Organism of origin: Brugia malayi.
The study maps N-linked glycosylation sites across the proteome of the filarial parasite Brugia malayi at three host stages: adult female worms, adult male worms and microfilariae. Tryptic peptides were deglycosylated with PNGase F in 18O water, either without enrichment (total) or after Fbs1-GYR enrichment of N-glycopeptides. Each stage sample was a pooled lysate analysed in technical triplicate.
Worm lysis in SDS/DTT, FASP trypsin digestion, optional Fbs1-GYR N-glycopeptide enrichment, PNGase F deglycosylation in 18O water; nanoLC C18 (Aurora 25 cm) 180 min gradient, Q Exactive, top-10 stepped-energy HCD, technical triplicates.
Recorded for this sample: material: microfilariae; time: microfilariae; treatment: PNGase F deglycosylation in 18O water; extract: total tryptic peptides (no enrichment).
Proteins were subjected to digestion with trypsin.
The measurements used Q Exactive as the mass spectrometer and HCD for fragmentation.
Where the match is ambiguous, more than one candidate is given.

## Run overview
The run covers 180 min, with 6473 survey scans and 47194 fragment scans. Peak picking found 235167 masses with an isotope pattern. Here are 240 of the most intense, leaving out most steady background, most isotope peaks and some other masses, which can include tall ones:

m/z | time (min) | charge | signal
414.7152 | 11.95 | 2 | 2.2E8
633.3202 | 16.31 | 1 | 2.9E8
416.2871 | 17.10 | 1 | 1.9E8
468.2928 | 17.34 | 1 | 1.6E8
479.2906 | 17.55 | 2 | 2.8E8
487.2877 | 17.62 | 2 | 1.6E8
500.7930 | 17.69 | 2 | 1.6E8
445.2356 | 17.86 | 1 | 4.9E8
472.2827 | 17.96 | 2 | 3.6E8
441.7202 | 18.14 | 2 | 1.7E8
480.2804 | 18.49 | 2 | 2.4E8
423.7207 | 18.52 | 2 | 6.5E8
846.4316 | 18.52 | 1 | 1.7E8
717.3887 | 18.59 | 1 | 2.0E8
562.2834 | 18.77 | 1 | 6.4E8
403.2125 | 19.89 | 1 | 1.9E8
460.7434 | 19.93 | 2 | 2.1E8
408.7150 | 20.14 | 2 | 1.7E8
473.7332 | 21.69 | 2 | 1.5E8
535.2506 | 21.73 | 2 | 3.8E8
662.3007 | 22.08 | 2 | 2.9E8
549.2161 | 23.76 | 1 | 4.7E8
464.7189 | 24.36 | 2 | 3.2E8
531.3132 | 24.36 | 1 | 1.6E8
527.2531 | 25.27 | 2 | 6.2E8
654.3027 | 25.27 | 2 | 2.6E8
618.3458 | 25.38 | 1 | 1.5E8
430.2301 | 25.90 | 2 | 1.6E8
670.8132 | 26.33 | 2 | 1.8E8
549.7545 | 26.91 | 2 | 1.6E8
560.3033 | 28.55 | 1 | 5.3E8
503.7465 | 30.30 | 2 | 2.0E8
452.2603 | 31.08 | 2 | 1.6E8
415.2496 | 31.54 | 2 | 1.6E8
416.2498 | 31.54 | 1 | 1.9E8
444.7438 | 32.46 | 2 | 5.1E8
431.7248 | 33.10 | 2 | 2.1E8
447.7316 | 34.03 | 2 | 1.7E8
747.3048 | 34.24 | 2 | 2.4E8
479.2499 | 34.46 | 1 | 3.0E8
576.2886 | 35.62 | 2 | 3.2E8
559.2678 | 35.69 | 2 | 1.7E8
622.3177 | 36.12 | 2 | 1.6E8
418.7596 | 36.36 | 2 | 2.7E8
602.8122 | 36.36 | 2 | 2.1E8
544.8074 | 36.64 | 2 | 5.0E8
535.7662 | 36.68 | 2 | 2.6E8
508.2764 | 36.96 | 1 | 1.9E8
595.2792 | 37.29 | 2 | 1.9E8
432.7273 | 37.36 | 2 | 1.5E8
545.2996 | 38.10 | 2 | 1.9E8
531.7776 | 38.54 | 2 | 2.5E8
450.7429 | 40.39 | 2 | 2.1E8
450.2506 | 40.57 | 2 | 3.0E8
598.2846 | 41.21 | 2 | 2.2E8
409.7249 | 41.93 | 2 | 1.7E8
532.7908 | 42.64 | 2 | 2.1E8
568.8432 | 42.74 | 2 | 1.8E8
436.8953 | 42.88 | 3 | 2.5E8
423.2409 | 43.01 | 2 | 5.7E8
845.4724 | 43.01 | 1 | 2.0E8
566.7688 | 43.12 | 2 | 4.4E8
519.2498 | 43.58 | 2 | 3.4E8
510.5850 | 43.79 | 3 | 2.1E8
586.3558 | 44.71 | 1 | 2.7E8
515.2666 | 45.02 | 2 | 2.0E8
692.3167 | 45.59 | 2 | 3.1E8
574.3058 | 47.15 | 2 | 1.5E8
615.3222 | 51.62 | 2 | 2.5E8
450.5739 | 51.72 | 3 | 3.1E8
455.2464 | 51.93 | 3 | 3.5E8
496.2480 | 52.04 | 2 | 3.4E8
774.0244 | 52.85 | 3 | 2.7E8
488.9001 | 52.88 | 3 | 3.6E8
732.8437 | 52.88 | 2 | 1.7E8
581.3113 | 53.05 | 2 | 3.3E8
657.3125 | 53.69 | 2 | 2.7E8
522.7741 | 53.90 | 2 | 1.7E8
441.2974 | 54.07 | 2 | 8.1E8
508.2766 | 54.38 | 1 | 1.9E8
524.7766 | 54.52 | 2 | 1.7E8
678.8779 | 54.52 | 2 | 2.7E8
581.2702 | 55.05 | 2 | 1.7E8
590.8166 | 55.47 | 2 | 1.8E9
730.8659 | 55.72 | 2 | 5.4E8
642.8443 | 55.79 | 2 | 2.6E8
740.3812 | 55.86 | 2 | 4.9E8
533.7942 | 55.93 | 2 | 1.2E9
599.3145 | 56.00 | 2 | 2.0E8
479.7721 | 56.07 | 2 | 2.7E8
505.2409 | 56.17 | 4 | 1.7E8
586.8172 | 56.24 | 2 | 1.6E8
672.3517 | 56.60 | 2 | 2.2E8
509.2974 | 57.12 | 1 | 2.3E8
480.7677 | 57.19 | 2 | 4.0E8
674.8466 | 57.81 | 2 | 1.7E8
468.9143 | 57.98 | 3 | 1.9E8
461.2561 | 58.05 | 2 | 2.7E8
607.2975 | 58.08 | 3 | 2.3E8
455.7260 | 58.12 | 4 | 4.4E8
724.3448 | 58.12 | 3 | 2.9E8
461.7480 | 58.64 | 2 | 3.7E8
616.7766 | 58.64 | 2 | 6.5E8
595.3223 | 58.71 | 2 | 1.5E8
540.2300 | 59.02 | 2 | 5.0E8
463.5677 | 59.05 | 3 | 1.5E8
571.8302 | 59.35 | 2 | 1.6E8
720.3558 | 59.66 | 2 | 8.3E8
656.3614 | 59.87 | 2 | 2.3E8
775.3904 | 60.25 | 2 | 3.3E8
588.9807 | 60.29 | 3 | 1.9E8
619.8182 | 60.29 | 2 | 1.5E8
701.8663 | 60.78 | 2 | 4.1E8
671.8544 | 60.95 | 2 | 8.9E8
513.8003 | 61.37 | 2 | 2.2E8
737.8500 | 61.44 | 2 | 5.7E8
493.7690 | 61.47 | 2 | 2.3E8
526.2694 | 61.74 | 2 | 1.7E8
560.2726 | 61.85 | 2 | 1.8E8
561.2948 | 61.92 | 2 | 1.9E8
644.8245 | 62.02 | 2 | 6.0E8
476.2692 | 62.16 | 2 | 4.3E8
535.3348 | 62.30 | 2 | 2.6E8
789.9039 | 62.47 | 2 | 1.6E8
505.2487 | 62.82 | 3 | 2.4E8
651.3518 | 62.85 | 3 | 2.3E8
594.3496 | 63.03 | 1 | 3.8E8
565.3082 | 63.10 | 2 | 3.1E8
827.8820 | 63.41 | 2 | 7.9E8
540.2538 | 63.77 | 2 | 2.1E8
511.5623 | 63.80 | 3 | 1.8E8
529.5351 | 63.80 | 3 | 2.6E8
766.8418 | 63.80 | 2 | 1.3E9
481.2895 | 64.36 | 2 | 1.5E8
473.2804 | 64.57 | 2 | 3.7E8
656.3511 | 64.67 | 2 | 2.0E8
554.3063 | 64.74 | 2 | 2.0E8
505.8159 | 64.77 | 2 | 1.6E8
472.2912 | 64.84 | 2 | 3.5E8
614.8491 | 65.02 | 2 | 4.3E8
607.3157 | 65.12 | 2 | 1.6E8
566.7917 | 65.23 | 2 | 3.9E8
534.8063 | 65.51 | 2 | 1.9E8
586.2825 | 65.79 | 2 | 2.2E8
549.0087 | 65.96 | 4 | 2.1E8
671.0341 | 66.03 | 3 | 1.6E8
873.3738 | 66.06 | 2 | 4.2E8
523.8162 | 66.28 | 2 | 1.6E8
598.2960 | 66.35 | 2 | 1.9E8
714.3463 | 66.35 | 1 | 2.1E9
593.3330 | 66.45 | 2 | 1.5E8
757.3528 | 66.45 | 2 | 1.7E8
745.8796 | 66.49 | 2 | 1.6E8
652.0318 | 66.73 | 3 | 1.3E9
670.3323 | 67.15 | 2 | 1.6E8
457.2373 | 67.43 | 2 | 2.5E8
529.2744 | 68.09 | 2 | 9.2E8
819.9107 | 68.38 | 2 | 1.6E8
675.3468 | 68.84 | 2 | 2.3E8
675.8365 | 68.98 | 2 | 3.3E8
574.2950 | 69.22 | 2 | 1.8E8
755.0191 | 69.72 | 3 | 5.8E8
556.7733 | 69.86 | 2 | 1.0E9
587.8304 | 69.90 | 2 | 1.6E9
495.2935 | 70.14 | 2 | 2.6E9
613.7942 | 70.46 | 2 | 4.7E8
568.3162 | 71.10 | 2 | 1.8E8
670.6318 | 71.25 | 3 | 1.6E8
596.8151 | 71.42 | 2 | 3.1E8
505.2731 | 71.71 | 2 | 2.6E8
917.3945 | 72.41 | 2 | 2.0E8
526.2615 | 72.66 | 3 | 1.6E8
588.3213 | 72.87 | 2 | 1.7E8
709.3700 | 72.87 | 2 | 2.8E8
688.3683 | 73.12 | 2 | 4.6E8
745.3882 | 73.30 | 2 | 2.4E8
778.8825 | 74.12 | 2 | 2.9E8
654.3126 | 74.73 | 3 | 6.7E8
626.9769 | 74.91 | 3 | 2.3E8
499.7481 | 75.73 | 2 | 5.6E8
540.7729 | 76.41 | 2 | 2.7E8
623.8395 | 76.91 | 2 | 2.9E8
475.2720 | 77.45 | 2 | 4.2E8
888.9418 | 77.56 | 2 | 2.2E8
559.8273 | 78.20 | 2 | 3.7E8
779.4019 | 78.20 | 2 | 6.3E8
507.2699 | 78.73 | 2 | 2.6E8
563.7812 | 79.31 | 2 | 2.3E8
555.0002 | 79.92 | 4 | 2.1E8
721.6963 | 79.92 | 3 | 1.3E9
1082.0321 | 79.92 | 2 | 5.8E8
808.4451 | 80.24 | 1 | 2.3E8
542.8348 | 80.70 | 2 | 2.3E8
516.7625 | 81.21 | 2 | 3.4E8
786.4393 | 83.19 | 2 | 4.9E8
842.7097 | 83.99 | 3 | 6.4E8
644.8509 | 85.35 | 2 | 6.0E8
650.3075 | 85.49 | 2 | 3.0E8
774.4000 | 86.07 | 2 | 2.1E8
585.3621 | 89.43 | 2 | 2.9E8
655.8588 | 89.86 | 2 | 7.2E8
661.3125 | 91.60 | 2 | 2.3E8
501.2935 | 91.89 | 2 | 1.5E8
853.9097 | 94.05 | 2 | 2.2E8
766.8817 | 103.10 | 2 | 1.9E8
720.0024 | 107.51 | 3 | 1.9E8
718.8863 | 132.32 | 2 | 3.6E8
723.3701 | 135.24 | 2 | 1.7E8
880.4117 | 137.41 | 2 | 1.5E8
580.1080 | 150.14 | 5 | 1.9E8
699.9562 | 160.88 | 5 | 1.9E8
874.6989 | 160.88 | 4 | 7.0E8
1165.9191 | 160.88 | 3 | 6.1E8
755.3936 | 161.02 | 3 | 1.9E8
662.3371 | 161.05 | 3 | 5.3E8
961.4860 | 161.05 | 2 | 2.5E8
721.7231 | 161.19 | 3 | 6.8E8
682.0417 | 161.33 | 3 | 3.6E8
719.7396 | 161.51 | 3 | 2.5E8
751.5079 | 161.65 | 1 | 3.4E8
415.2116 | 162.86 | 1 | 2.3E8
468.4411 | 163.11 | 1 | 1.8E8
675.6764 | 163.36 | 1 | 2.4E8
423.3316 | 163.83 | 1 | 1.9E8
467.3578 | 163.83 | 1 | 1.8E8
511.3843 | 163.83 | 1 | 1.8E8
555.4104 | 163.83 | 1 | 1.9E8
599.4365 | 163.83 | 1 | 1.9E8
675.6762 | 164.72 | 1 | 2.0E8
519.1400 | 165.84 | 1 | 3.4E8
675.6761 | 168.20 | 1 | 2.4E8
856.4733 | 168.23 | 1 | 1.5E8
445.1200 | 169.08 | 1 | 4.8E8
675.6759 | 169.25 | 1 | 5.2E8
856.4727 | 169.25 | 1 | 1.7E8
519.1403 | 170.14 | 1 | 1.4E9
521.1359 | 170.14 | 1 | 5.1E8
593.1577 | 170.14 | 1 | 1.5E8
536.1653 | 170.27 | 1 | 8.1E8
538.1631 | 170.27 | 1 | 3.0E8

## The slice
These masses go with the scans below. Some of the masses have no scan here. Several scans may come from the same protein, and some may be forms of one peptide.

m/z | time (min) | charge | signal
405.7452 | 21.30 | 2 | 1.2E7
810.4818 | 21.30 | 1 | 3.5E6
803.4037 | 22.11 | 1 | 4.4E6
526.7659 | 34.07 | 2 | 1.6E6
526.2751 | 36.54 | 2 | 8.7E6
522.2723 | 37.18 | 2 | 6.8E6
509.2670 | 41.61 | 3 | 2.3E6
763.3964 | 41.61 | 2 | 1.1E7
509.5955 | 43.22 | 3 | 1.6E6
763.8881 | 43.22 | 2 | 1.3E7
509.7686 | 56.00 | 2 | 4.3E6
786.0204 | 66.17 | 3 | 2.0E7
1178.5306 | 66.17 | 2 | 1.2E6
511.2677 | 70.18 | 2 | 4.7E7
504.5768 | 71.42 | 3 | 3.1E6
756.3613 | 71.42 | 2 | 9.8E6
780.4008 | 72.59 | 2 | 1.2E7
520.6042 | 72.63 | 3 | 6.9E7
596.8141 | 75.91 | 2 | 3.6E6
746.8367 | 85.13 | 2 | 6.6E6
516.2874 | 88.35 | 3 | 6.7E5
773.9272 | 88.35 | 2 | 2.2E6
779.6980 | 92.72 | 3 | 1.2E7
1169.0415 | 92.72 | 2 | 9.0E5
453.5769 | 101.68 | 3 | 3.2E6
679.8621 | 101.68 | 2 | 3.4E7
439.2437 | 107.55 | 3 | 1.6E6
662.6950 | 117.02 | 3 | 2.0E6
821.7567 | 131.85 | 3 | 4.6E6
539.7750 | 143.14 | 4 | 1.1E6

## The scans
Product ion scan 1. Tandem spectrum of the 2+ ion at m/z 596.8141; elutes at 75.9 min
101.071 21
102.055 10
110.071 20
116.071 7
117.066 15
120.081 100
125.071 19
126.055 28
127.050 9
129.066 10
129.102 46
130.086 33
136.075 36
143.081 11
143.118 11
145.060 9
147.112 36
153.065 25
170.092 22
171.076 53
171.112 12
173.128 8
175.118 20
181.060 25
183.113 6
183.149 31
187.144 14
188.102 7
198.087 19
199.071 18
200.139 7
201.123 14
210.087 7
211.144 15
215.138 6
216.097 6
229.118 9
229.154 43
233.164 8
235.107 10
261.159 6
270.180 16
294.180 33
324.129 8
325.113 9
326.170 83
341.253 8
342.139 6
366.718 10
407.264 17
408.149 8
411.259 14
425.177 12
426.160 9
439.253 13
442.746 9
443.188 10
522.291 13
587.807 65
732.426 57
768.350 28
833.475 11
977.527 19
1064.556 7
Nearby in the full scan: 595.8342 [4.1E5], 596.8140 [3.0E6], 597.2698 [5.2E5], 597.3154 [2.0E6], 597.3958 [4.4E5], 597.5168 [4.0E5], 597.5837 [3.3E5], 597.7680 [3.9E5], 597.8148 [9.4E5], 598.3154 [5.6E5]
First choice: QSGSTPLDLFK, near certain
Protein: Bm7621, isoform a (Bm18140, A0A1P6BRW8)
Fragment matches: y1 at 147.112 | y2 at 294.180 | y3 at 407.264 | y4 at 522.291 | y6 at 732.426 | y6(2+) at 366.718 | y7 at 833.475 | y9 at 977.527 | y10 at 1064.556 | b2 at 216.097 | y1-18 at 129.102 | y1-17 at 130.086 | b2-18 at 198.087 | b2-17 at 199.071 | b4-18 at 342.139 | b5-18 at 443.188 | b8-18 at 768.350 | a1 at 101.071 | a2 at 188.102 | p-18(2+) at 587.807 | SG-28 internal at 117.066 | SG-18 internal at 127.050 | SG internal at 145.060 | PL-28 internal at 183.149 | LD-28 internal at 201.123 | PL internal at 211.144 | LD internal at 229.118 | LF-28 internal at 233.164 | LF internal at 261.159 | PLD internal at 326.170 | PLDL internal at 439.253 | imm(F) at 120.081

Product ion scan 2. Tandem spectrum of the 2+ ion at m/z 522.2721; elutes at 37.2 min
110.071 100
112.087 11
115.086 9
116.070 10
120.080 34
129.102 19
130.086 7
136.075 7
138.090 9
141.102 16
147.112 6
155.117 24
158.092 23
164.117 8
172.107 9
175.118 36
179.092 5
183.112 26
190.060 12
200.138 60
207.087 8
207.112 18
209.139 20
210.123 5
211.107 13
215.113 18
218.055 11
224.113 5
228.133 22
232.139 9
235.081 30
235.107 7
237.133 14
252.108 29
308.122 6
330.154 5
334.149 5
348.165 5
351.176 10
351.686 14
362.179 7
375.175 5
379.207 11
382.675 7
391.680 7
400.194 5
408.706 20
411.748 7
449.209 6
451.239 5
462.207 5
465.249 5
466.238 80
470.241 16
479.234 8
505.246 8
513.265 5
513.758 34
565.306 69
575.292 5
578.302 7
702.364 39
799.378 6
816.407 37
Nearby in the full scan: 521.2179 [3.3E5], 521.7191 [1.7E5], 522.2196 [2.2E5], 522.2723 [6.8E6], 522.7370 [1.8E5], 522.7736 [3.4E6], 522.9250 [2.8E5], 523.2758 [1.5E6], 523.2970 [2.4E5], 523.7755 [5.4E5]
First choice: NLNHVSFGR, near certain
Protein: glutamate dehydrogenase [NAD(P)(+)] (bma-gdh-1.1, A0A0K0JSW1)
Fragment matches: y1 at 175.118 | y2 at 232.139 | y3 at 379.207 | y4 at 466.238 | y5 at 565.306 | y6 at 702.364 | y6(2+) at 351.686 | y7 at 816.407 | y7(2+) at 408.706 | y8(2+) at 465.249 | b2 at 228.133 | b4 at 479.234 | b5 at 578.302 | y1-17 at 158.092 | y2-17 at 215.113 | y3-17 at 362.179 | y4-17 at 449.209 | y7-17 at 799.378 | y7-17(2+) at 400.194 | b2-18 at 210.123 | b2-17 at 211.107 | b4-17 at 462.207 | a2 at 200.138 | a4 at 451.239 | p-18(2+) at 513.265 | p-17(2+) at 513.758 | SF-28 internal at 207.112 | HV-28 internal at 209.139 | NH-28 internal at 224.113 | SF internal at 235.107 | HV internal at 237.133 | NH internal at 252.108 | NHV internal at 351.176 | imm(H) at 110.071 | imm(R-17) at 112.087 | imm(F) at 120.080

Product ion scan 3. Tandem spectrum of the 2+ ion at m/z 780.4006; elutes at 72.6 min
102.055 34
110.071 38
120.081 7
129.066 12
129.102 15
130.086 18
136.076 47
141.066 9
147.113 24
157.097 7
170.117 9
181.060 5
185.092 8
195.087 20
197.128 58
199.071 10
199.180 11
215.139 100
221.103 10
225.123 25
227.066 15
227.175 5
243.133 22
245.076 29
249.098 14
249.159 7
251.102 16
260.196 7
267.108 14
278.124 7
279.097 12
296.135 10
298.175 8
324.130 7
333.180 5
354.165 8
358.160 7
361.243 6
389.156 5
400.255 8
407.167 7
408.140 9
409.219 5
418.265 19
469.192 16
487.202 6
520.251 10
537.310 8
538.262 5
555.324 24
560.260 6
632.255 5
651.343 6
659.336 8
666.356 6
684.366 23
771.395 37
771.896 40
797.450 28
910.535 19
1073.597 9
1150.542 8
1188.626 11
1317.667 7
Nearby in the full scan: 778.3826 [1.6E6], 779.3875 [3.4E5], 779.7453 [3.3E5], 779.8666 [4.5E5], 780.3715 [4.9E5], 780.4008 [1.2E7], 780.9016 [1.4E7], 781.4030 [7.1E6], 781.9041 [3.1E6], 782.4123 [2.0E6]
First choice: ELEDYLIEHGTIK, near certain
Protein: glutamate dehydrogenase [NAD(P)(+)] (bma-gdh-1.1, A0A0K0JSW1)
Fragment matches: y1 at 147.113 | y2 at 260.196 | y3 at 361.243 | y4 at 418.265 | y5 at 555.324 | y6 at 684.366 | y7 at 797.450 | y8 at 910.535 | y9 at 1073.597 | y10 at 1188.626 | y11 at 1317.667 | y11(2+) at 659.336 | b2 at 243.133 | b4 at 487.202 | y1-18 at 129.102 | y1-17 at 130.086 | y4-18 at 400.255 | y6-18 at 666.356 | b2-18 at 225.123 | b3-18 at 354.165 | b4-18 at 469.192 | b5-18 at 632.255 | a1 at 102.055 | a2 at 215.139 | p-18(2+) at 771.395 | HG internal at 195.087 | LI-28 internal at 199.180 | ED-18 internal at 227.066 | LI internal at 227.175 | ED internal at 245.076 | EH-18 internal at 249.098 | DY-28 internal at 251.102 | EH internal at 267.108 | HGT-18 internal at 278.124 | DY internal at 279.097 | HGT internal at 296.135 | EHG internal at 324.130 | LED internal at 358.160 | EDY internal at 408.140 | HGTI internal at 409.219 | imm(H) at 110.071 | imm(Y) at 136.076 | p-18(2+) isotope at 771.896

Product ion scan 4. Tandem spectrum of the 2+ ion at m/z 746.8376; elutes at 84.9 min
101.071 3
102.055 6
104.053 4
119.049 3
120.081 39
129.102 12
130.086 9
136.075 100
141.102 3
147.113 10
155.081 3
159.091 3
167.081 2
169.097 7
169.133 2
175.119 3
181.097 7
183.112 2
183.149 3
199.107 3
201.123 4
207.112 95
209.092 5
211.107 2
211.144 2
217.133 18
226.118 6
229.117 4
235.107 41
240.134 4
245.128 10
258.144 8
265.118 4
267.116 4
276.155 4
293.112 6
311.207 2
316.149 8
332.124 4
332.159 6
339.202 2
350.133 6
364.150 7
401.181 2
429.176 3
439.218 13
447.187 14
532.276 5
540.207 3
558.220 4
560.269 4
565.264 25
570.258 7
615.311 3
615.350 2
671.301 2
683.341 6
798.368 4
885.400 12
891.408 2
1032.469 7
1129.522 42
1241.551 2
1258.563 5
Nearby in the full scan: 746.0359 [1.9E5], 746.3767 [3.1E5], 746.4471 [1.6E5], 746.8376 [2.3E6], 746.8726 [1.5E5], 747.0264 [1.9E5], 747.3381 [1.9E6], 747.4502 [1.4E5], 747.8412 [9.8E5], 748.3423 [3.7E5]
First choice: AYEPFSDLMYEK, near certain
Protein: glutamate dehydrogenase [NAD(P)(+)] (bma-gdh-1.1, A0A0K0JSW1)
Fragment matches: y1 at 147.113 | y2 at 276.155 | y3 at 439.218 | y4 at 570.258 | y5 at 683.341 | y6 at 798.368 | y7 at 885.400 | y8 at 1032.469 | y9 at 1129.522 | y9(2+) at 565.264 | y10 at 1258.563 | b2 at 235.107 | b3 at 364.150 | y1-18 at 129.102 | y1-17 at 130.086 | y2-18 at 258.144 | a2 at 207.112 | DL-28 internal at 201.123 | PF-28 internal at 217.133 | DL internal at 229.117 | PF internal at 245.128 | YE-28 internal at 265.118 | YE internal at 293.112 | SDL internal at 316.149 | FSD-18 internal at 332.124 | PFS internal at 332.159 | FSD internal at 350.133 | PFSD internal at 447.187 | PFSDL internal at 560.269 | imm(E) at 102.055 | imm(M) at 104.053 | imm(F) at 120.081 | imm(Y) at 136.075

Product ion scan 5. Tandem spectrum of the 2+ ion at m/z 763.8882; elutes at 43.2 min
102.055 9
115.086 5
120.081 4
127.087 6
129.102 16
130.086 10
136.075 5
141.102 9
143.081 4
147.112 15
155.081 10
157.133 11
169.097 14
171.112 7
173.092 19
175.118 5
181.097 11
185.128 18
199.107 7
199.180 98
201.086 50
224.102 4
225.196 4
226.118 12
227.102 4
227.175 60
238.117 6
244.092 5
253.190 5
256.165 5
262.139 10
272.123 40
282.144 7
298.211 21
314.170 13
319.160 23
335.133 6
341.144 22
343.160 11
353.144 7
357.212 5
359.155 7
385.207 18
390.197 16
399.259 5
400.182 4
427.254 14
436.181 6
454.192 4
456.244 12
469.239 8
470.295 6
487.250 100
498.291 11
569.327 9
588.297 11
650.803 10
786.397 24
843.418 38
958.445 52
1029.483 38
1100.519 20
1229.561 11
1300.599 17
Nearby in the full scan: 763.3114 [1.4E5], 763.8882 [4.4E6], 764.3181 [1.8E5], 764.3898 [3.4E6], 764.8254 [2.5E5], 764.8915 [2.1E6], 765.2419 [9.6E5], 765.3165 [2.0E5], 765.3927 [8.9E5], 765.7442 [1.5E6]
First choice: IIAEAAN(+0.98)GPTTPAGDK, near certain
Protein: glutamate dehydrogenase [NAD(P)(+)] (bma-gdh-1.1, A0A0K0JSW1)
Fragment matches: y1 at 147.112 | y2 at 262.139 | y3 at 319.160 | y4 at 390.197 | y5 at 487.250 | y6 at 588.297 | y8 at 786.397 | y9 at 843.418 | y10 at 958.445 | y11 at 1029.483 | y12 at 1100.519 | y13 at 1229.561 | y14 at 1300.599 | y14(2+) at 650.803 | b2 at 227.175 | b3 at 298.211 | b4 at 427.254 | b5 at 498.291 | b6 at 569.327 | y1-18 at 129.102 | y1-17 at 130.086 | y5-18 at 469.239 | a2 at 199.180 | a4 at 399.259 | a5 at 470.295 | AA-28 internal at 115.086 | GP-28 internal at 127.087 | PA-28 internal at 141.102 | AA internal at 143.081 | GP internal at 155.081 | IA-28 internal at 157.133 | PA internal at 169.097 | PT-28 internal at 171.112 | AE-28 internal at 173.092 | PT-18 internal at 181.097 | IA internal at 185.128 | PT internal at 199.107 | AE internal at 201.086 | PAG internal at 226.118 | AN(+0.98)G internal at 244.092 | AEA internal at 272.123 | IAE internal at 314.170 | AN(+0.98)GP internal at 341.144 | AEAA internal at 343.160 | IAEA internal at 385.207 | imm(E) at 102.055

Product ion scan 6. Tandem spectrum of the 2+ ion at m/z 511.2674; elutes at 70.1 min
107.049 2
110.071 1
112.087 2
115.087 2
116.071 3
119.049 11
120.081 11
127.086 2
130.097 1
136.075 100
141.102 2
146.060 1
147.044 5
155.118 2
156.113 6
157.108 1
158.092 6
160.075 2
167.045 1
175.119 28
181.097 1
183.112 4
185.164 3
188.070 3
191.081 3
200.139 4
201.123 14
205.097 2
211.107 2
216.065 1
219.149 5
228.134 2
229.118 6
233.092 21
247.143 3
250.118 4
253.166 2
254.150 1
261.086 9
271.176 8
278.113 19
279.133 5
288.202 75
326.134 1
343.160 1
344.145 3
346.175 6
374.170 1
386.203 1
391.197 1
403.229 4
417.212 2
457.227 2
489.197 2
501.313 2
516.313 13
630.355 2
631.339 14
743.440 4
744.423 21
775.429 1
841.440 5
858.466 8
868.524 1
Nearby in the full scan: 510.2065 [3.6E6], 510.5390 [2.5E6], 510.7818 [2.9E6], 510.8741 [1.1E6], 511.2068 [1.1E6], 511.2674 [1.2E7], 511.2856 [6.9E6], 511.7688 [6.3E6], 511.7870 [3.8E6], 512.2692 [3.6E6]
First choice: YNLDLDIR, near certain
Protein: glutamate dehydrogenase [NAD(P)(+)] (bma-gdh-1.1, A0A0K0JSW1)
Fragment matches: y1 at 175.119 | y2 at 288.202 | y3 at 403.229 | y4 at 516.313 | y5 at 631.339 | y6 at 744.423 | y7 at 858.466 | b2 at 278.113 | b3 at 391.197 | y1-18 at 157.108 | y1-17 at 158.092 | y2-17 at 271.176 | y3-17 at 386.203 | y7-17 at 841.440 | b2-17 at 261.086 | b3-17 at 374.170 | b4-17 at 489.197 | a2 at 250.118 | NL-28 internal at 200.139 | LD-28 internal at 201.123 | NL internal at 228.134 | LD internal at 229.118 | NLD internal at 343.160 | DLD internal at 344.145 | LDLD internal at 457.227 | imm(R-17) at 112.087 | imm(Y) at 136.075

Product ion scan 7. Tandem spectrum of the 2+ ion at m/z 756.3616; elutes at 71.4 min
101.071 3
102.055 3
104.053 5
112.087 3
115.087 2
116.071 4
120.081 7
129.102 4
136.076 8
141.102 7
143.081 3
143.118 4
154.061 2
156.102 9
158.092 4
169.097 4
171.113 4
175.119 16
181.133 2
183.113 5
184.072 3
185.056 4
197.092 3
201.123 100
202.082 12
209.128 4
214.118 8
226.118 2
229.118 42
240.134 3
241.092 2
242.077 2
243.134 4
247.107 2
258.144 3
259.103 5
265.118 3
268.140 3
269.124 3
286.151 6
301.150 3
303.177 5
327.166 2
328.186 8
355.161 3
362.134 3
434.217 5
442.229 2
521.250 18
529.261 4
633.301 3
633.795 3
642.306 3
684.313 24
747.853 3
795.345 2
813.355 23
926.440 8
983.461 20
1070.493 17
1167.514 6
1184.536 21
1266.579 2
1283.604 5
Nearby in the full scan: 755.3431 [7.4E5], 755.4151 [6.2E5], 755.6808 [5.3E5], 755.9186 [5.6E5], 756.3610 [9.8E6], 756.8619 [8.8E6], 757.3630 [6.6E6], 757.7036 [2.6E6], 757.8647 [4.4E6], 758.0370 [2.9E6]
First choice: DIVNSGLEYSMQR, near certain
Protein: glutamate dehydrogenase [NAD(P)(+)] (bma-gdh-1.1, A0A0K0JSW1)
Fragment matches: y1 at 175.119 | y2 at 303.177 | y3 at 434.217 | y4 at 521.250 | y5 at 684.313 | y6 at 813.355 | y7 at 926.440 | y8 at 983.461 | y9 at 1070.493 | y10 at 1184.536 | y11 at 1283.604 | y11(2+) at 642.306 | b2 at 229.118 | b3 at 328.186 | b4 at 442.229 | b5 at 529.261 | y1-17 at 158.092 | y2-17 at 286.151 | y6-18 at 795.345 | y10-17 at 1167.514 | y11-17 at 1266.579 | y11-18(2+) at 633.301 | y11-17(2+) at 633.795 | a2 at 201.123 | p-17(2+) at 747.853 | GL-28 internal at 143.118 | GL internal at 171.113 | NS-18 internal at 184.072 | NS internal at 202.082 | VN internal at 214.118 | SGL-18 internal at 240.134 | NSG-18 internal at 241.092 | LE internal at 243.134 | SGL internal at 258.144 | NSG internal at 259.103 | VNS internal at 301.150 | imm(Q) at 101.071 | imm(E) at 102.055 | imm(M) at 104.053 | imm(R-17) at 112.087 | imm(Y) at 136.076

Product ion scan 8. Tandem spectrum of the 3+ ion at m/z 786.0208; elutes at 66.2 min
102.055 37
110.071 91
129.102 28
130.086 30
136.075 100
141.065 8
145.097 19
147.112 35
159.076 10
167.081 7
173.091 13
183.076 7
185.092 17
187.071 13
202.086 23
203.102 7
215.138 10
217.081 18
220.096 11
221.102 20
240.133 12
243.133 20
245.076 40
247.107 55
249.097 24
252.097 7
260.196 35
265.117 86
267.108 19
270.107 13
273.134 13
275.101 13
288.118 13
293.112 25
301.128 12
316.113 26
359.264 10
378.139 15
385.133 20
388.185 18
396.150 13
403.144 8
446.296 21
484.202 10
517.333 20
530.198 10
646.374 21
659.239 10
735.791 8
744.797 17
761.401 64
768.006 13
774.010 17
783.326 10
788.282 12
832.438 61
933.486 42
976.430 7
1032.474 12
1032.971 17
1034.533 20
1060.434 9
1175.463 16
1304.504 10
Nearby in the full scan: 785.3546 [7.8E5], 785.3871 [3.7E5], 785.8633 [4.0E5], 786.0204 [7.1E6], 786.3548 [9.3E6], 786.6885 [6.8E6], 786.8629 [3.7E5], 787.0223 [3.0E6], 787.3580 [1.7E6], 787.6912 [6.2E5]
First choice: EYLEEHYNDETTADEASVLK, near certain
Protein: Proteasome subunit alpha type (bma-pas-4, A0A0I9NAI0)
Fragment matches: y1 at 147.112 | y2 at 260.196 | y3 at 359.264 | y4 at 446.296 | y5 at 517.333 | y6 at 646.374 | y7 at 761.401 | y8 at 832.438 | y9 at 933.486 | y10 at 1034.533 | y18(2+) at 1032.474 | b2 at 293.112 | y1-18 at 129.102 | y1-17 at 130.086 | y4-17(2+) at 215.138 | b2-18 at 275.101 | b3-18 at 388.185 | b6-18 at 783.326 | b8-18 at 1060.434 | b9-18 at 1175.463 | b10-18 at 1304.504 | a1 at 102.055 | a2 at 265.117 | AS-18 internal at 141.065 | TA-28 internal at 145.097 | AS internal at 159.076 | TA internal at 173.091 | TT-18 internal at 185.092 | AD internal at 187.071 | TT internal at 203.102 | DE-28 internal at 217.081 | LE internal at 243.133 | DE internal at 245.076 | EH-18 internal at 249.097 | EH internal at 267.108 | TAD-18 internal at 270.107 | HY-28 internal at 273.134 | TAD internal at 288.118 | HY internal at 301.128 | ADE internal at 316.113 | EEH-18 internal at 378.139 | EEH internal at 396.150 | DEAS internal at 403.144 | HYND internal at 530.198 | imm(H) at 110.071 | imm(Y) at 136.075 | y18(2+) isotope at 1032.971

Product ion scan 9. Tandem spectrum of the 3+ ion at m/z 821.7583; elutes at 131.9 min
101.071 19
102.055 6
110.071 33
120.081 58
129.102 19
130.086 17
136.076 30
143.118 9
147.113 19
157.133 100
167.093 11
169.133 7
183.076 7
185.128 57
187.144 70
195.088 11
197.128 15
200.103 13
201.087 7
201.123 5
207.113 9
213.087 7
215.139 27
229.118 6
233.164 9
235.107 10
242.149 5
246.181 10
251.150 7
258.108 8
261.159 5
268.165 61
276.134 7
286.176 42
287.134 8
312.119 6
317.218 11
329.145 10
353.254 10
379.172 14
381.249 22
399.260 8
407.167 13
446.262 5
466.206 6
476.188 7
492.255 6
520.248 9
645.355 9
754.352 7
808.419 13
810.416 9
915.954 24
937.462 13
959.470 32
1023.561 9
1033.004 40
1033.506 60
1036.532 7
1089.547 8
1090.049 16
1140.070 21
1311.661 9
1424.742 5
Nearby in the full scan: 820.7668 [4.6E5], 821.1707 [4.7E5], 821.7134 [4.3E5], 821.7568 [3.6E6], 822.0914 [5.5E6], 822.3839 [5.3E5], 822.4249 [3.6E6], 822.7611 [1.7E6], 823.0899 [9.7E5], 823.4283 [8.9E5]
First choice: AITIFSPDGHLFQVEYAQEAVK, near certain
Protein: Proteasome subunit alpha type (bma-pas-4, A0A0I9NAI0)
Fragment matches: y1 at 147.113 | y2 at 246.181 | y3 at 317.218 | y4 at 446.262 | y6 at 645.355 | y7 at 808.419 | y8 at 937.462 | y9 at 1036.532 | y11 at 1311.661 | y12 at 1424.742 | y16(2+) at 915.954 | y17(2+) at 959.470 | y18(2+) at 1033.004 | y19(2+) at 1089.547 | y20(2+) at 1140.070 | b2 at 185.128 | b3 at 286.176 | b4 at 399.260 | y1-18 at 129.102 | y1-17 at 130.086 | b3-18 at 268.165 | b4-18 at 381.249 | a2 at 157.133 | GH-28 internal at 167.093 | EA-18 internal at 183.076 | IT-28 internal at 187.144 | GH internal at 195.088 | IT-18 internal at 197.128 | AQ internal at 200.103 | EA internal at 201.087 | VE-28 internal at 201.123 | FS-28 internal at 207.113 | PD internal at 213.087 | IT internal at 215.139 | VE internal at 229.118 | IF-28 internal at 233.164 | FS internal at 235.107 | HL internal at 251.150 | QE internal at 258.108 | IF internal at 261.159 | FQ internal at 276.134 | AQE internal at 329.145 | PDGH internal at 407.167 | PDGHL internal at 520.248 | imm(Q) at 101.071 | imm(E) at 102.055 | imm(H) at 110.071 | imm(F) at 120.081 | imm(Y) at 136.076 | y18(2+) isotope at 1033.506 | y19(2+) isotope at 1090.049

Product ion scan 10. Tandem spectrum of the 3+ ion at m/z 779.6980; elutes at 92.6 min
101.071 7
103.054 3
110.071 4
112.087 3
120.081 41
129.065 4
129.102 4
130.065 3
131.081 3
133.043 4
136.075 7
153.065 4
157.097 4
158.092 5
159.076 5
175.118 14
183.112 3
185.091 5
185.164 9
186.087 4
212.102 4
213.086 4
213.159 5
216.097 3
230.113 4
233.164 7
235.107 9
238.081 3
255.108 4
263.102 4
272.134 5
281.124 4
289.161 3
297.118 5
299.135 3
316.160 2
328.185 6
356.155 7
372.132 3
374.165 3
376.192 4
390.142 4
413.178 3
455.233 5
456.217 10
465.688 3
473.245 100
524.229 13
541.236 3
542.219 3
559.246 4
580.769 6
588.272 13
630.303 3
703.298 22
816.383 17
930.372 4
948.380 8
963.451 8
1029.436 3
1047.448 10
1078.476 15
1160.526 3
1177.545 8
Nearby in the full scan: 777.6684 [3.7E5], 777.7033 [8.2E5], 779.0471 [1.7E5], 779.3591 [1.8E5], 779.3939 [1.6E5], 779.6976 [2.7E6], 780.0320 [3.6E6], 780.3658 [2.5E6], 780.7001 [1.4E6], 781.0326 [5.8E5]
First choice: TGSQGQC(+57.02)TQVLVDFIDDPSNR, near certain
Protein: Small ribosomal subunit protein eS28 (bma-rps-28, A0A0K0J071)
Fragment matches: y1 at 175.118 | y2 at 289.161 | y3 at 376.192 | y4 at 473.245 | y5 at 588.272 | y6 at 703.298 | y7 at 816.383 | y8 at 963.451 | y9 at 1078.476 | y10 at 1177.545 | b2 at 159.076 | b4 at 374.165 | b6 at 559.246 | b9 at 948.380 | b10 at 1047.448 | b11 at 1160.526 | y1-17 at 158.092 | y2-17 at 272.134 | y4-18 at 455.233 | y4-17 at 456.217 | b4-18 at 356.155 | b5-18 at 413.178 | b6-18 at 541.236 | b6-17 at 542.219 | b9-18 at 930.372 | b10-18 at 1029.436 | a2 at 131.081 | PS-28 internal at 157.097 | PS internal at 185.091 | VL-28 internal at 185.164 | QG internal at 186.087 | TQ-18 internal at 212.102 | DP internal at 213.086 | VL internal at 213.159 | SQ internal at 216.097 | TQ internal at 230.113 | DF-28 internal at 235.107 | DF internal at 263.102 | PSN-18 internal at 281.124 | PSN internal at 299.135 | LVD internal at 328.185 | QC(+57.02)T-18 internal at 372.132 | QC(+57.02)T internal at 390.142 | imm(Q) at 101.071 | imm(R-17) at 112.087 | imm(F) at 120.081 | imm(C(cam)) at 133.043

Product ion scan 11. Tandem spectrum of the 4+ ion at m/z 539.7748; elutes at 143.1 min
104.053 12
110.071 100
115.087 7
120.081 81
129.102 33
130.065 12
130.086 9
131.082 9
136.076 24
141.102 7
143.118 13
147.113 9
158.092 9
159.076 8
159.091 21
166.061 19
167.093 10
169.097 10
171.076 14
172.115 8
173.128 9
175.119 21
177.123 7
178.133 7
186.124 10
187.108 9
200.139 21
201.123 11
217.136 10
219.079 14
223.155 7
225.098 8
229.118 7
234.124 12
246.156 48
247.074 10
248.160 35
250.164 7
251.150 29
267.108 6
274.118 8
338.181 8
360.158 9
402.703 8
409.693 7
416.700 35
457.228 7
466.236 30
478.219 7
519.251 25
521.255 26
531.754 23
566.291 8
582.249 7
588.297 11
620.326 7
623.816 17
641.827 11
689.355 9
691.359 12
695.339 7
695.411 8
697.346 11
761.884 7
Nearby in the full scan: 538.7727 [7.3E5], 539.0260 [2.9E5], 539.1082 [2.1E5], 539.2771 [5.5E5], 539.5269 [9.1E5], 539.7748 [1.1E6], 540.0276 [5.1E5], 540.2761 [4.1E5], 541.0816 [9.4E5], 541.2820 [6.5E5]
First choice: IHSIDEHVMLAFAGLSADAR with an M+3 precursor, very likely
Protein: Proteasome subunit alpha type (bma-pas-4, A0A0I9NAI0)
Fragment matches: y1 at 175.119 | y2 at 246.156 | y5 at 519.251 | y7 at 689.355 | b2 at 251.150 | b3 at 338.181 | b5 at 566.291 | b6 at 695.339 | b7(2+) at 416.700 | b8(2+) at 466.236 | b9(2+) at 531.754 | b10(2+) at 588.297 | b11(2+) at 623.816 | b12(2+) at 697.346 | y1-17 at 158.092 | b8-18(2+) at 457.228 | a2 at 223.155 | SA-28 internal at 131.082 | SA internal at 159.076 | SI-28 internal at 173.128 | SI internal at 201.123 | HS internal at 225.098 | ID internal at 229.118 | EH internal at 267.108 | imm(M) at 104.053 | imm(H) at 110.071 | imm(F) at 120.081

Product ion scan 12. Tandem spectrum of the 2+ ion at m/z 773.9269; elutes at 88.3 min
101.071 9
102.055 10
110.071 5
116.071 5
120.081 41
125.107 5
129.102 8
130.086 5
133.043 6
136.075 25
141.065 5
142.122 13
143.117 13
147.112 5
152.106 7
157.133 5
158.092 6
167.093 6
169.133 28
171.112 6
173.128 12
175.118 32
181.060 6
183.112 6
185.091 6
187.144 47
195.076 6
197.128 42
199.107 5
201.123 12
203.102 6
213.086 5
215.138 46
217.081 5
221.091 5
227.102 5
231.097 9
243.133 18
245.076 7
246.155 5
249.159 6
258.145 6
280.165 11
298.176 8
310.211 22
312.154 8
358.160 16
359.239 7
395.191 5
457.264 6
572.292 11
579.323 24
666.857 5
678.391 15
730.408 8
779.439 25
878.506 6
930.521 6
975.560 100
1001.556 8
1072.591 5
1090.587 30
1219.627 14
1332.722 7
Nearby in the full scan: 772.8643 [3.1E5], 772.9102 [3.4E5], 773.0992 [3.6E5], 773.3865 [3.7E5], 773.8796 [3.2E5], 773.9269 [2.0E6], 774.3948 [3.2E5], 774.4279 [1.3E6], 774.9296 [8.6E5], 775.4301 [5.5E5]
First choice: LTLEDPVTVGYIAR, near certain
Protein: Proteasome subunit alpha type (bma-pas-4, A0A0I9NAI0)
Fragment matches: y1 at 175.118 | y2 at 246.155 | y3 at 359.239 | y5 at 579.323 | y6 at 678.391 | y7 at 779.439 | y8 at 878.506 | y9 at 975.560 | y10 at 1090.587 | y11 at 1219.627 | y12 at 1332.722 | y12(2+) at 666.857 | b2 at 215.138 | b4 at 457.264 | b5 at 572.292 | y1-17 at 158.092 | b2-18 at 197.128 | b3-18 at 310.211 | a2 at 187.144 | VT-28 internal at 173.128 | VT-18 internal at 183.112 | DP-28 internal at 185.091 | VT internal at 201.123 | DP internal at 213.086 | ED-28 internal at 217.081 | GY internal at 221.091 | LE internal at 243.133 | ED internal at 245.076 | TVG internal at 258.145 | PVT-18 internal at 280.165 | PVT internal at 298.176 | DPV internal at 312.154 | LED internal at 358.160 | imm(E) at 102.055 | imm(Y) at 136.075

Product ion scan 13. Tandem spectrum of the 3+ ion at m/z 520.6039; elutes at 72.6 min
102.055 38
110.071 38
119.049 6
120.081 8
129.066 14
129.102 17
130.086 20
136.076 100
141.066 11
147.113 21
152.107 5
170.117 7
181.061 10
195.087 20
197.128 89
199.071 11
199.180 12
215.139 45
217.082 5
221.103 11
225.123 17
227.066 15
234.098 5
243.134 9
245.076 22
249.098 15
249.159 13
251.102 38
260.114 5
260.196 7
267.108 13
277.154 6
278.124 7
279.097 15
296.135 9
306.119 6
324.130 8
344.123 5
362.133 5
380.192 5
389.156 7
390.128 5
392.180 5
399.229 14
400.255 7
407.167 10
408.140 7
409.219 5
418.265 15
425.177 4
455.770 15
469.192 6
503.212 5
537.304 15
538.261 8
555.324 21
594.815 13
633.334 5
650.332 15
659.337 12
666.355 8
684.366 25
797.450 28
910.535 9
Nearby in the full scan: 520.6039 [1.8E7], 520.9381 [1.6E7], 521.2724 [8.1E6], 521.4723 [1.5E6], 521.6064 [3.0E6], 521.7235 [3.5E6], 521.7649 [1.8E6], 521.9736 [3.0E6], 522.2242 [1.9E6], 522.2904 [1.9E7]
Same neutral mass as scan 3, in a different charge state and at about the same time. Shared peaks include that scan's y1, y2, y4, y5, y6, y7, y8 and y11(2+).
First choice: ELEDYLIEHGTIK, near certain
Protein: glutamate dehydrogenase [NAD(P)(+)] (bma-gdh-1.1, A0A0K0JSW1)
Fragment matches: y1 at 147.113 | y2 at 260.196 | y4 at 418.265 | y5 at 555.324 | y6 at 684.366 | y7 at 797.450 | y7(2+) at 399.229 | y8 at 910.535 | y8(2+) at 455.770 | y9(2+) at 537.304 | y10(2+) at 594.815 | y11(2+) at 659.337 | b2 at 243.134 | y1-18 at 129.102 | y1-17 at 130.086 | y4-18 at 400.255 | y6-18 at 666.355 | y11-18(2+) at 650.332 | b2-18 at 225.123 | b4-18 at 469.192 | a1 at 102.055 | a2 at 215.139 | HG internal at 195.087 | ED-28 internal at 217.082 | ED-18 internal at 227.066 | ED internal at 245.076 | EH-18 internal at 249.098 | YL-28 internal at 249.159 | DY-28 internal at 251.102 | EH internal at 267.108 | YL internal at 277.154 | HGT-18 internal at 278.124 | DY internal at 279.097 | HGT internal at 296.135 | EHG-18 internal at 306.119 | EHG internal at 324.130 | IEH internal at 380.192 | EDY-18 internal at 390.128 | DYL internal at 392.180 | EDY internal at 408.140 | HGTI internal at 409.219 | EHGT internal at 425.177 | imm(H) at 110.071 | imm(Y) at 136.076

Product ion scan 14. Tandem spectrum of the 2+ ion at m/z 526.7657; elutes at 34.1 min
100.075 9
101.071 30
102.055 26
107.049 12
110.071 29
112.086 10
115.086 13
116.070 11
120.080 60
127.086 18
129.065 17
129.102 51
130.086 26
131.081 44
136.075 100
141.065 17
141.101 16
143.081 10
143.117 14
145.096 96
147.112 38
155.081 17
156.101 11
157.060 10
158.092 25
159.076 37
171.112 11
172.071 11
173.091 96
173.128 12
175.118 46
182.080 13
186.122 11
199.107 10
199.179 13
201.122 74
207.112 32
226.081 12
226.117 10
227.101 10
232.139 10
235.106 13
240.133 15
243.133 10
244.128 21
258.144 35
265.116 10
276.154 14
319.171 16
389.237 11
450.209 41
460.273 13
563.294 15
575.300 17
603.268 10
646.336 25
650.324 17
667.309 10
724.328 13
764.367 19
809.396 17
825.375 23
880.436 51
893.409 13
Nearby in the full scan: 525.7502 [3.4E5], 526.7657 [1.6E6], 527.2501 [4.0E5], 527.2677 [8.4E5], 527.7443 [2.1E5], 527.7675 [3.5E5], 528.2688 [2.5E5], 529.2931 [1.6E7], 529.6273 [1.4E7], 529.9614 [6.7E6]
First choice: TAAYAN(+0.98)AIEK, near certain
Protein: glutamate dehydrogenase [NAD(P)(+)] (bma-gdh-1.1, A0A0K0JSW1)
Fragment matches: y1 at 147.112 | y2 at 276.154 | y3 at 389.237 | y4 at 460.273 | y5 at 575.300 | y6 at 646.336 | y7 at 809.396 | y8 at 880.436 | b2 at 173.091 | b3 at 244.128 | y1-18 at 129.102 | y1-17 at 130.086 | y2-18 at 258.144 | b2-18 at 155.081 | b3-18 at 226.117 | a2 at 145.096 | imm(E) at 102.055 | imm(Y) at 136.075

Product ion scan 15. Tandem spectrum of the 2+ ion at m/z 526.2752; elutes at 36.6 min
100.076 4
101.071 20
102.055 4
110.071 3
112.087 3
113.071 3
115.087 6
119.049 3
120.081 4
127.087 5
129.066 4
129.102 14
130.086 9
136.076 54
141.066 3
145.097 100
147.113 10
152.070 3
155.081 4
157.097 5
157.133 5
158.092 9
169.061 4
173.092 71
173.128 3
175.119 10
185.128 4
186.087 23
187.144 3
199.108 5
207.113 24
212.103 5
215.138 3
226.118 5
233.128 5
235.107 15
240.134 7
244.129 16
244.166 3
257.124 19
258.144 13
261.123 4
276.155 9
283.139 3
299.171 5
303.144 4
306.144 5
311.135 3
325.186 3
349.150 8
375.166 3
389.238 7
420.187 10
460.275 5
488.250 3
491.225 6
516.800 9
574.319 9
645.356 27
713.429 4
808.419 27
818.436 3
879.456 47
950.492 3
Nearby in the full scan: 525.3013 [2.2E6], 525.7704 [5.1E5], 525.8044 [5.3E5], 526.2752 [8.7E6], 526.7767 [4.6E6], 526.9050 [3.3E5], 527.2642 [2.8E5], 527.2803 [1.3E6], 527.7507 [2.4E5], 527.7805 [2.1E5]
Against scan 14, the neutral mass is about 0.98 Da lighter. Shared peaks include that scan's b2, b3, y1, y2, y3 and y4. Shifted by that mass: that scan's y5 to 574.319, y6 to 645.356, y7 to 808.419, y8 to 879.456.
First choice: TAAYANAIEK, near certain
Protein: glutamate dehydrogenase [NAD(P)(+)] (bma-gdh-1.1, A0A0K0JSW1)
Fragment matches: y1 at 147.113 | y2 at 276.155 | y3 at 389.238 | y4 at 460.275 | y5 at 574.319 | y6 at 645.356 | y7 at 808.419 | y8 at 879.456 | y9 at 950.492 | b2 at 173.092 | b3 at 244.129 | y1-18 at 129.102 | y1-17 at 130.086 | y2-18 at 258.144 | b2-18 at 155.081 | b3-18 at 226.118 | a2 at 145.097 | AI-28 internal at 157.133 | AN-28 internal at 158.092 | AI internal at 185.128 | AN internal at 186.087 | AY-28 internal at 207.113 | AY internal at 235.107 | ANA internal at 257.124 | NAI internal at 299.171 | AAY internal at 306.144 | YAN internal at 349.150 | AYAN internal at 420.187 | imm(E) at 102.055 | imm(Y) at 136.076

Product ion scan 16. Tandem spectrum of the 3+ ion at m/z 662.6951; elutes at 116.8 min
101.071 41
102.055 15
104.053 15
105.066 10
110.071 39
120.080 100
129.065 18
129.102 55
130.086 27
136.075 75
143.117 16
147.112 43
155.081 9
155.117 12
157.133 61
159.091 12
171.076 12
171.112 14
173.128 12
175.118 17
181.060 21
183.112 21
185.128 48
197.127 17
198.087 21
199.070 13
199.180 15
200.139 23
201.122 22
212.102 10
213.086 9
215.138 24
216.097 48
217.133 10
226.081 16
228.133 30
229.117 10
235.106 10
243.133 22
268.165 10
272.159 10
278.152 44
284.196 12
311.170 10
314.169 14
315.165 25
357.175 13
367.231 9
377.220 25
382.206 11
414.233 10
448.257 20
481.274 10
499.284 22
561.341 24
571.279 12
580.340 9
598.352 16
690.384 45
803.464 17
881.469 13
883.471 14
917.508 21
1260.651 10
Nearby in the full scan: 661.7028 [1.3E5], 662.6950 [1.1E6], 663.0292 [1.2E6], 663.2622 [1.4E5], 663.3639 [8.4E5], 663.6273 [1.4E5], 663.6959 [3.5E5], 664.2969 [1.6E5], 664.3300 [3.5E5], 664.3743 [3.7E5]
First choice: ALSQVVQSGAQNIEIAVMK, near certain
Protein: Proteasome subunit alpha type (bma-pas-4, A0A0I9NAI0)
Fragment matches: y1 at 147.112 | y2 at 278.152 | y3 at 377.220 | y4 at 448.257 | y5 at 561.341 | y6 at 690.384 | y7 at 803.464 | y8 at 917.508 | y12 at 1260.651 | b2 at 185.128 | b3 at 272.159 | b5 at 499.284 | b6 at 598.352 | y1-18 at 129.102 | y1-17 at 130.086 | b4-18 at 382.206 | b5-18 at 481.274 | b6-18 at 580.340 | a2 at 157.133 | SGA-18 internal at 198.087 | SGA internal at 216.097 | IAV internal at 284.196 | EIA internal at 314.169 | SQV internal at 315.165 | NIE internal at 357.175 | SQVV internal at 414.233 | imm(Q) at 101.071 | imm(E) at 102.055 | imm(M) at 104.053

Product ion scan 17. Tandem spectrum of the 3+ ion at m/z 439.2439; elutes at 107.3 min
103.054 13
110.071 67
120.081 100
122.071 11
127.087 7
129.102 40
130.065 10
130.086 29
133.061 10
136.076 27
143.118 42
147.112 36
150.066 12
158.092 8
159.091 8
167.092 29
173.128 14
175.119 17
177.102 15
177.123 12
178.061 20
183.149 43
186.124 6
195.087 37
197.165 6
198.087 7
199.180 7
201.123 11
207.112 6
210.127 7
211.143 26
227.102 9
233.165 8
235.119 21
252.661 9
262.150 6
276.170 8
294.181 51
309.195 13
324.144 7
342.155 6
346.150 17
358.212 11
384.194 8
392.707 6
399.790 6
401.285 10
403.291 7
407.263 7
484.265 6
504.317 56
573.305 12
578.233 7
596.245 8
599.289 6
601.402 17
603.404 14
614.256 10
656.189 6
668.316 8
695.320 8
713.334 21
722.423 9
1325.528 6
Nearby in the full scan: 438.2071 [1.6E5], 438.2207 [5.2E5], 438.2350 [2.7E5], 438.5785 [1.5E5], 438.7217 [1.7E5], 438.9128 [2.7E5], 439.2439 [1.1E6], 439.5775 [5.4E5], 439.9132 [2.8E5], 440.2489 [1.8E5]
First choice: not identified

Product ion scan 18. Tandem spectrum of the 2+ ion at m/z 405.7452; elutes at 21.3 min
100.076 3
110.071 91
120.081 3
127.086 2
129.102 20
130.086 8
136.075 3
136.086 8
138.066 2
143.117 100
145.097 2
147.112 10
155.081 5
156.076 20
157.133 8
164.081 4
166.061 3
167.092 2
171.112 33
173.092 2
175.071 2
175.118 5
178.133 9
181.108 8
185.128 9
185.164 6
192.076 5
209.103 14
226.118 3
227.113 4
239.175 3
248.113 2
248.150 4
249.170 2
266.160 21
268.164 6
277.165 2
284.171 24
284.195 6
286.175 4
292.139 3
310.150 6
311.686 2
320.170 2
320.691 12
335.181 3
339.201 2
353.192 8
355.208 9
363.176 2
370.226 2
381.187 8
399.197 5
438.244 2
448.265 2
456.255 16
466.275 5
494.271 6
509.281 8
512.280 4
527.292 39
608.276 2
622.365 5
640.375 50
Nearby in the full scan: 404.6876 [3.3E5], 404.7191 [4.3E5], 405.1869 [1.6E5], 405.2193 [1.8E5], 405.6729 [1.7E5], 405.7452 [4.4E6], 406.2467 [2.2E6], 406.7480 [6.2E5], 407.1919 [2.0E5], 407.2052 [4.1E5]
First choice: AVIATAHK, near certain
Protein: glutamate dehydrogenase [NAD(P)(+)] (bma-gdh-1.1, A0A0K0JSW1)
Fragment matches: y1 at 147.112 | y2 at 284.171 | y3 at 355.208 | y4 at 456.255 | y5 at 527.292 | y6 at 640.375 | y6(2+) at 320.691 | y7(2+) at 370.226 | b2 at 171.112 | b3 at 284.195 | y1-18 at 129.102 | y1-17 at 130.086 | y2-18 at 266.160 | y4-18 at 438.244 | y5-18 at 509.281 | y6-18 at 622.365 | y6-18(2+) at 311.686 | a2 at 143.117 | AT-28 internal at 145.097 | AT-18 internal at 155.081 | IA-28 internal at 157.133 | AT internal at 173.092 | AH-28 internal at 181.108 | IA internal at 185.128 | AH internal at 209.103 | IAT-18 internal at 268.164 | IAT internal at 286.175 | TAH-18 internal at 292.139 | TAH internal at 310.150 | ATAH internal at 381.187 | imm(H) at 110.071

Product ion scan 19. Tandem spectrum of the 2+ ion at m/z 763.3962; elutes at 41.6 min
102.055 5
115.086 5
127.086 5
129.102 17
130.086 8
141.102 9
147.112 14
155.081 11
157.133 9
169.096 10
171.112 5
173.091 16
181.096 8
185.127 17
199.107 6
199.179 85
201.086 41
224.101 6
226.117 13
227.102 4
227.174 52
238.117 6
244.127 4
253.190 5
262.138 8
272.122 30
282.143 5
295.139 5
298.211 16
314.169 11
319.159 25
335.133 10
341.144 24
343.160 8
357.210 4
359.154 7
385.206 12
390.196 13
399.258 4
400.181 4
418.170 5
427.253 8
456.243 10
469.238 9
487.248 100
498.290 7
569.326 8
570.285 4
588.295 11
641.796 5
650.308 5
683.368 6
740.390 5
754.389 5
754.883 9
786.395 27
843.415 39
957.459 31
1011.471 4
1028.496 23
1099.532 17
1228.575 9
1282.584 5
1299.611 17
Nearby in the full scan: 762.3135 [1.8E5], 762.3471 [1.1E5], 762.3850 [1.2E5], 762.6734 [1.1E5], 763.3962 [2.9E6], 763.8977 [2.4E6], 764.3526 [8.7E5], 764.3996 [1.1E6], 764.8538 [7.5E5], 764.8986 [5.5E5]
Against scan 5, this peptide measures about 0.98 Da lighter. The peaks in common include scan 5's y1, y2, y3, y4, y5, y6, y8 and y9. Shifted by that mass: that scan's y10 to 957.459, y11 to 1028.496, y12 to 1099.532, y13 to 1228.575, y14 to 1299.611.
First choice: IIAEAANGPTTPAGDK, near certain
Protein: glutamate dehydrogenase [NAD(P)(+)] (bma-gdh-1.1, A0A0K0JSW1)
Fragment matches: y1 at 147.112 | y2 at 262.138 | y3 at 319.159 | y4 at 390.196 | y5 at 487.248 | y6 at 588.295 | y8 at 786.395 | y9 at 843.415 | y10 at 957.459 | y11 at 1028.496 | y12 at 1099.532 | y13 at 1228.575 | y14 at 1299.611 | y14(2+) at 650.308 | b2 at 227.174 | b3 at 298.211 | b4 at 427.253 | b5 at 498.290 | b6 at 569.326 | b7 at 683.368 | b8 at 740.390 | y1-18 at 129.102 | y1-17 at 130.086 | y2-18 at 244.127 | y5-18 at 469.238 | y6-18 at 570.285 | y11-17 at 1011.471 | y14-17 at 1282.584 | y14-17(2+) at 641.796 | a2 at 199.179 | a4 at 399.258 | p-18(2+) at 754.389 | p-17(2+) at 754.883 | GP-28 internal at 127.086 | PA-28 internal at 141.102 | GP internal at 155.081 | IA-28 internal at 157.133 | PA internal at 169.096 | PT-28 internal at 171.112 | AE-28 internal at 173.091 | PT-18 internal at 181.096 | IA internal at 185.127 | PT internal at 199.107 | AE internal at 201.086 | PAG internal at 226.117 | AEA internal at 272.122 | IAE internal at 314.169 | PAGD internal at 341.144 | AEAA internal at 343.160 | IAEA internal at 385.206 | imm(E) at 102.055

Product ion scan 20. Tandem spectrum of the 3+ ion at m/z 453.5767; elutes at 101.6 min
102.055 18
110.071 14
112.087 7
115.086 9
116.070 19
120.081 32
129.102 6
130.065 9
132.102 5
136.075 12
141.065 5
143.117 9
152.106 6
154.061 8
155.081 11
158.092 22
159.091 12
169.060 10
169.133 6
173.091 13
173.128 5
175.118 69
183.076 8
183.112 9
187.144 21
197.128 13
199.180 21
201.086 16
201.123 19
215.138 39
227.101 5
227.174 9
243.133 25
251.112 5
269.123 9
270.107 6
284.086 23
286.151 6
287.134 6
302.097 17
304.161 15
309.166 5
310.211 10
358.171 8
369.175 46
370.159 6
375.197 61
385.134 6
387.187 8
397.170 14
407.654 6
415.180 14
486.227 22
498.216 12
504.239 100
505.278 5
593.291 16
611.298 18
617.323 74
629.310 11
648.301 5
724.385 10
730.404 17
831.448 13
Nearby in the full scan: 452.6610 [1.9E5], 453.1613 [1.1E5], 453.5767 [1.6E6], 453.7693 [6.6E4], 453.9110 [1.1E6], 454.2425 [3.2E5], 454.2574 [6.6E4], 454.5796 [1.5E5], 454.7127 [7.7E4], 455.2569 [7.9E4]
First choice: EGDILTLLEAER, near certain
Protein: Small ribosomal subunit protein eS28 (bma-rps-28, A0A0K0J071)
Fragment matches: y1 at 175.118 | y2 at 304.161 | y3 at 375.197 | y4 at 504.239 | y5 at 617.323 | y5(2+) at 309.166 | y6 at 730.404 | y7 at 831.448 | b3 at 302.097 | b4 at 415.180 | b6 at 629.310 | y1-17 at 158.092 | y2-18 at 286.151 | y2-17 at 287.134 | y3-17 at 358.171 | y4-18 at 486.227 | b2-18 at 169.060 | b3-18 at 284.086 | b4-18 at 397.170 | b6-18 at 611.298 | b7-18 at 724.385 | a1 at 102.055 | a4 at 387.187 | EA-28 internal at 173.091 | EA-18 internal at 183.076 | LT-28 internal at 187.144 | LT-18 internal at 197.128 | IL-28 internal at 199.180 | EA internal at 201.086 | LT internal at 215.138 | IL internal at 227.174 | LE internal at 243.133 | imm(R-17) at 112.087

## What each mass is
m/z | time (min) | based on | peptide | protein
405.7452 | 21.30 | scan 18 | AVIATAHK | bma-gdh-1.1
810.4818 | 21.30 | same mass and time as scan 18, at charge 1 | AVIATAHK | bma-gdh-1.1
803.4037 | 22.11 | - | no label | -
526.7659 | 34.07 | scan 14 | TAAYAN(+0.98)AIEK | bma-gdh-1.1
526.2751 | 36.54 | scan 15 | TAAYANAIEK | bma-gdh-1.1
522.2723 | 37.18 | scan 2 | NLNHVSFGR | bma-gdh-1.1
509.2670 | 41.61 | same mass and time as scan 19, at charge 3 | IIAEAANGPTTPAGDK | bma-gdh-1.1
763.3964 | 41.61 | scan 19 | IIAEAANGPTTPAGDK | bma-gdh-1.1
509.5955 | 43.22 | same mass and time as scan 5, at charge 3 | IIAEAAN(+0.98)GPTTPAGDK | bma-gdh-1.1
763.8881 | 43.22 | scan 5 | IIAEAAN(+0.98)GPTTPAGDK | bma-gdh-1.1
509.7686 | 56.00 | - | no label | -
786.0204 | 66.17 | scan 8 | EYLEEHYNDETTADEASVLK | bma-pas-4
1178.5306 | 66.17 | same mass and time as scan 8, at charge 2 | EYLEEHYNDETTADEASVLK | bma-pas-4
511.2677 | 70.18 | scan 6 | YNLDLDIR | bma-gdh-1.1
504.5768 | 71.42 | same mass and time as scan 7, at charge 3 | DIVNSGLEYSMQR | bma-gdh-1.1
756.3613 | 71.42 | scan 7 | DIVNSGLEYSMQR | bma-gdh-1.1
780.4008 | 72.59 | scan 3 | ELEDYLIEHGTIK | bma-gdh-1.1
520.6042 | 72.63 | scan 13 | ELEDYLIEHGTIK | bma-gdh-1.1
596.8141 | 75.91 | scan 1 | QSGSTPLDLFK | Bm7621, isoform a (A0A1P6BRW8)
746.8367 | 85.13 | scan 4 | AYEPFSDLMYEK | bma-gdh-1.1
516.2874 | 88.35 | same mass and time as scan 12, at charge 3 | LTLEDPVTVGYIAR | bma-pas-4
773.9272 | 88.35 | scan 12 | LTLEDPVTVGYIAR | bma-pas-4
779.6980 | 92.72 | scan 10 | TGSQGQC(+57.02)TQVLVDFIDDPSNR | bma-rps-28
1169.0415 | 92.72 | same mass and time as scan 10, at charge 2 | TGSQGQC(+57.02)TQVLVDFIDDPSNR | bma-rps-28
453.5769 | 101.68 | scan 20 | EGDILTLLEAER | bma-rps-28
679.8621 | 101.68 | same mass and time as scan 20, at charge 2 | EGDILTLLEAER | bma-rps-28
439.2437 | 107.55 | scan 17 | no label | -
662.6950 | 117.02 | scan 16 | ALSQVVQSGAQNIEIAVMK | bma-pas-4
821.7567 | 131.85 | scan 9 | AITIFSPDGHLFQVEYAQEAVK | bma-pas-4
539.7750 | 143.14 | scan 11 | IHSIDEHVMLAFAGLSADAR with an M+3 precursor | bma-pas-4

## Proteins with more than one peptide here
- Scans 2, 3, 4, 5, 6, 7, 13, 14, 15, 18 and 19: 8 peptides of glutamate dehydrogenase [NAD(P)(+)] (bma-gdh-1.1, A0A0K0JSW1). These scans cover residues 332-344, 351-362, 387-402, 433-441, 489-501 and 505-530 of its 543 residues.
- Scans 8, 9, 11, 12 and 16: 5 peptides of Proteasome subunit alpha type (bma-pas-4, A0A0I9NAI0). These scans cover residues 7-28, 63-82, 97-110, 171-190 and 195-213 of its 258 residues.
- Scans 10 and 20: 2 peptides of Small ribosomal subunit protein eS28 (bma-rps-28, A0A0K0J071). These scans cover residues 17-37 and 49-60 of its 66 residues.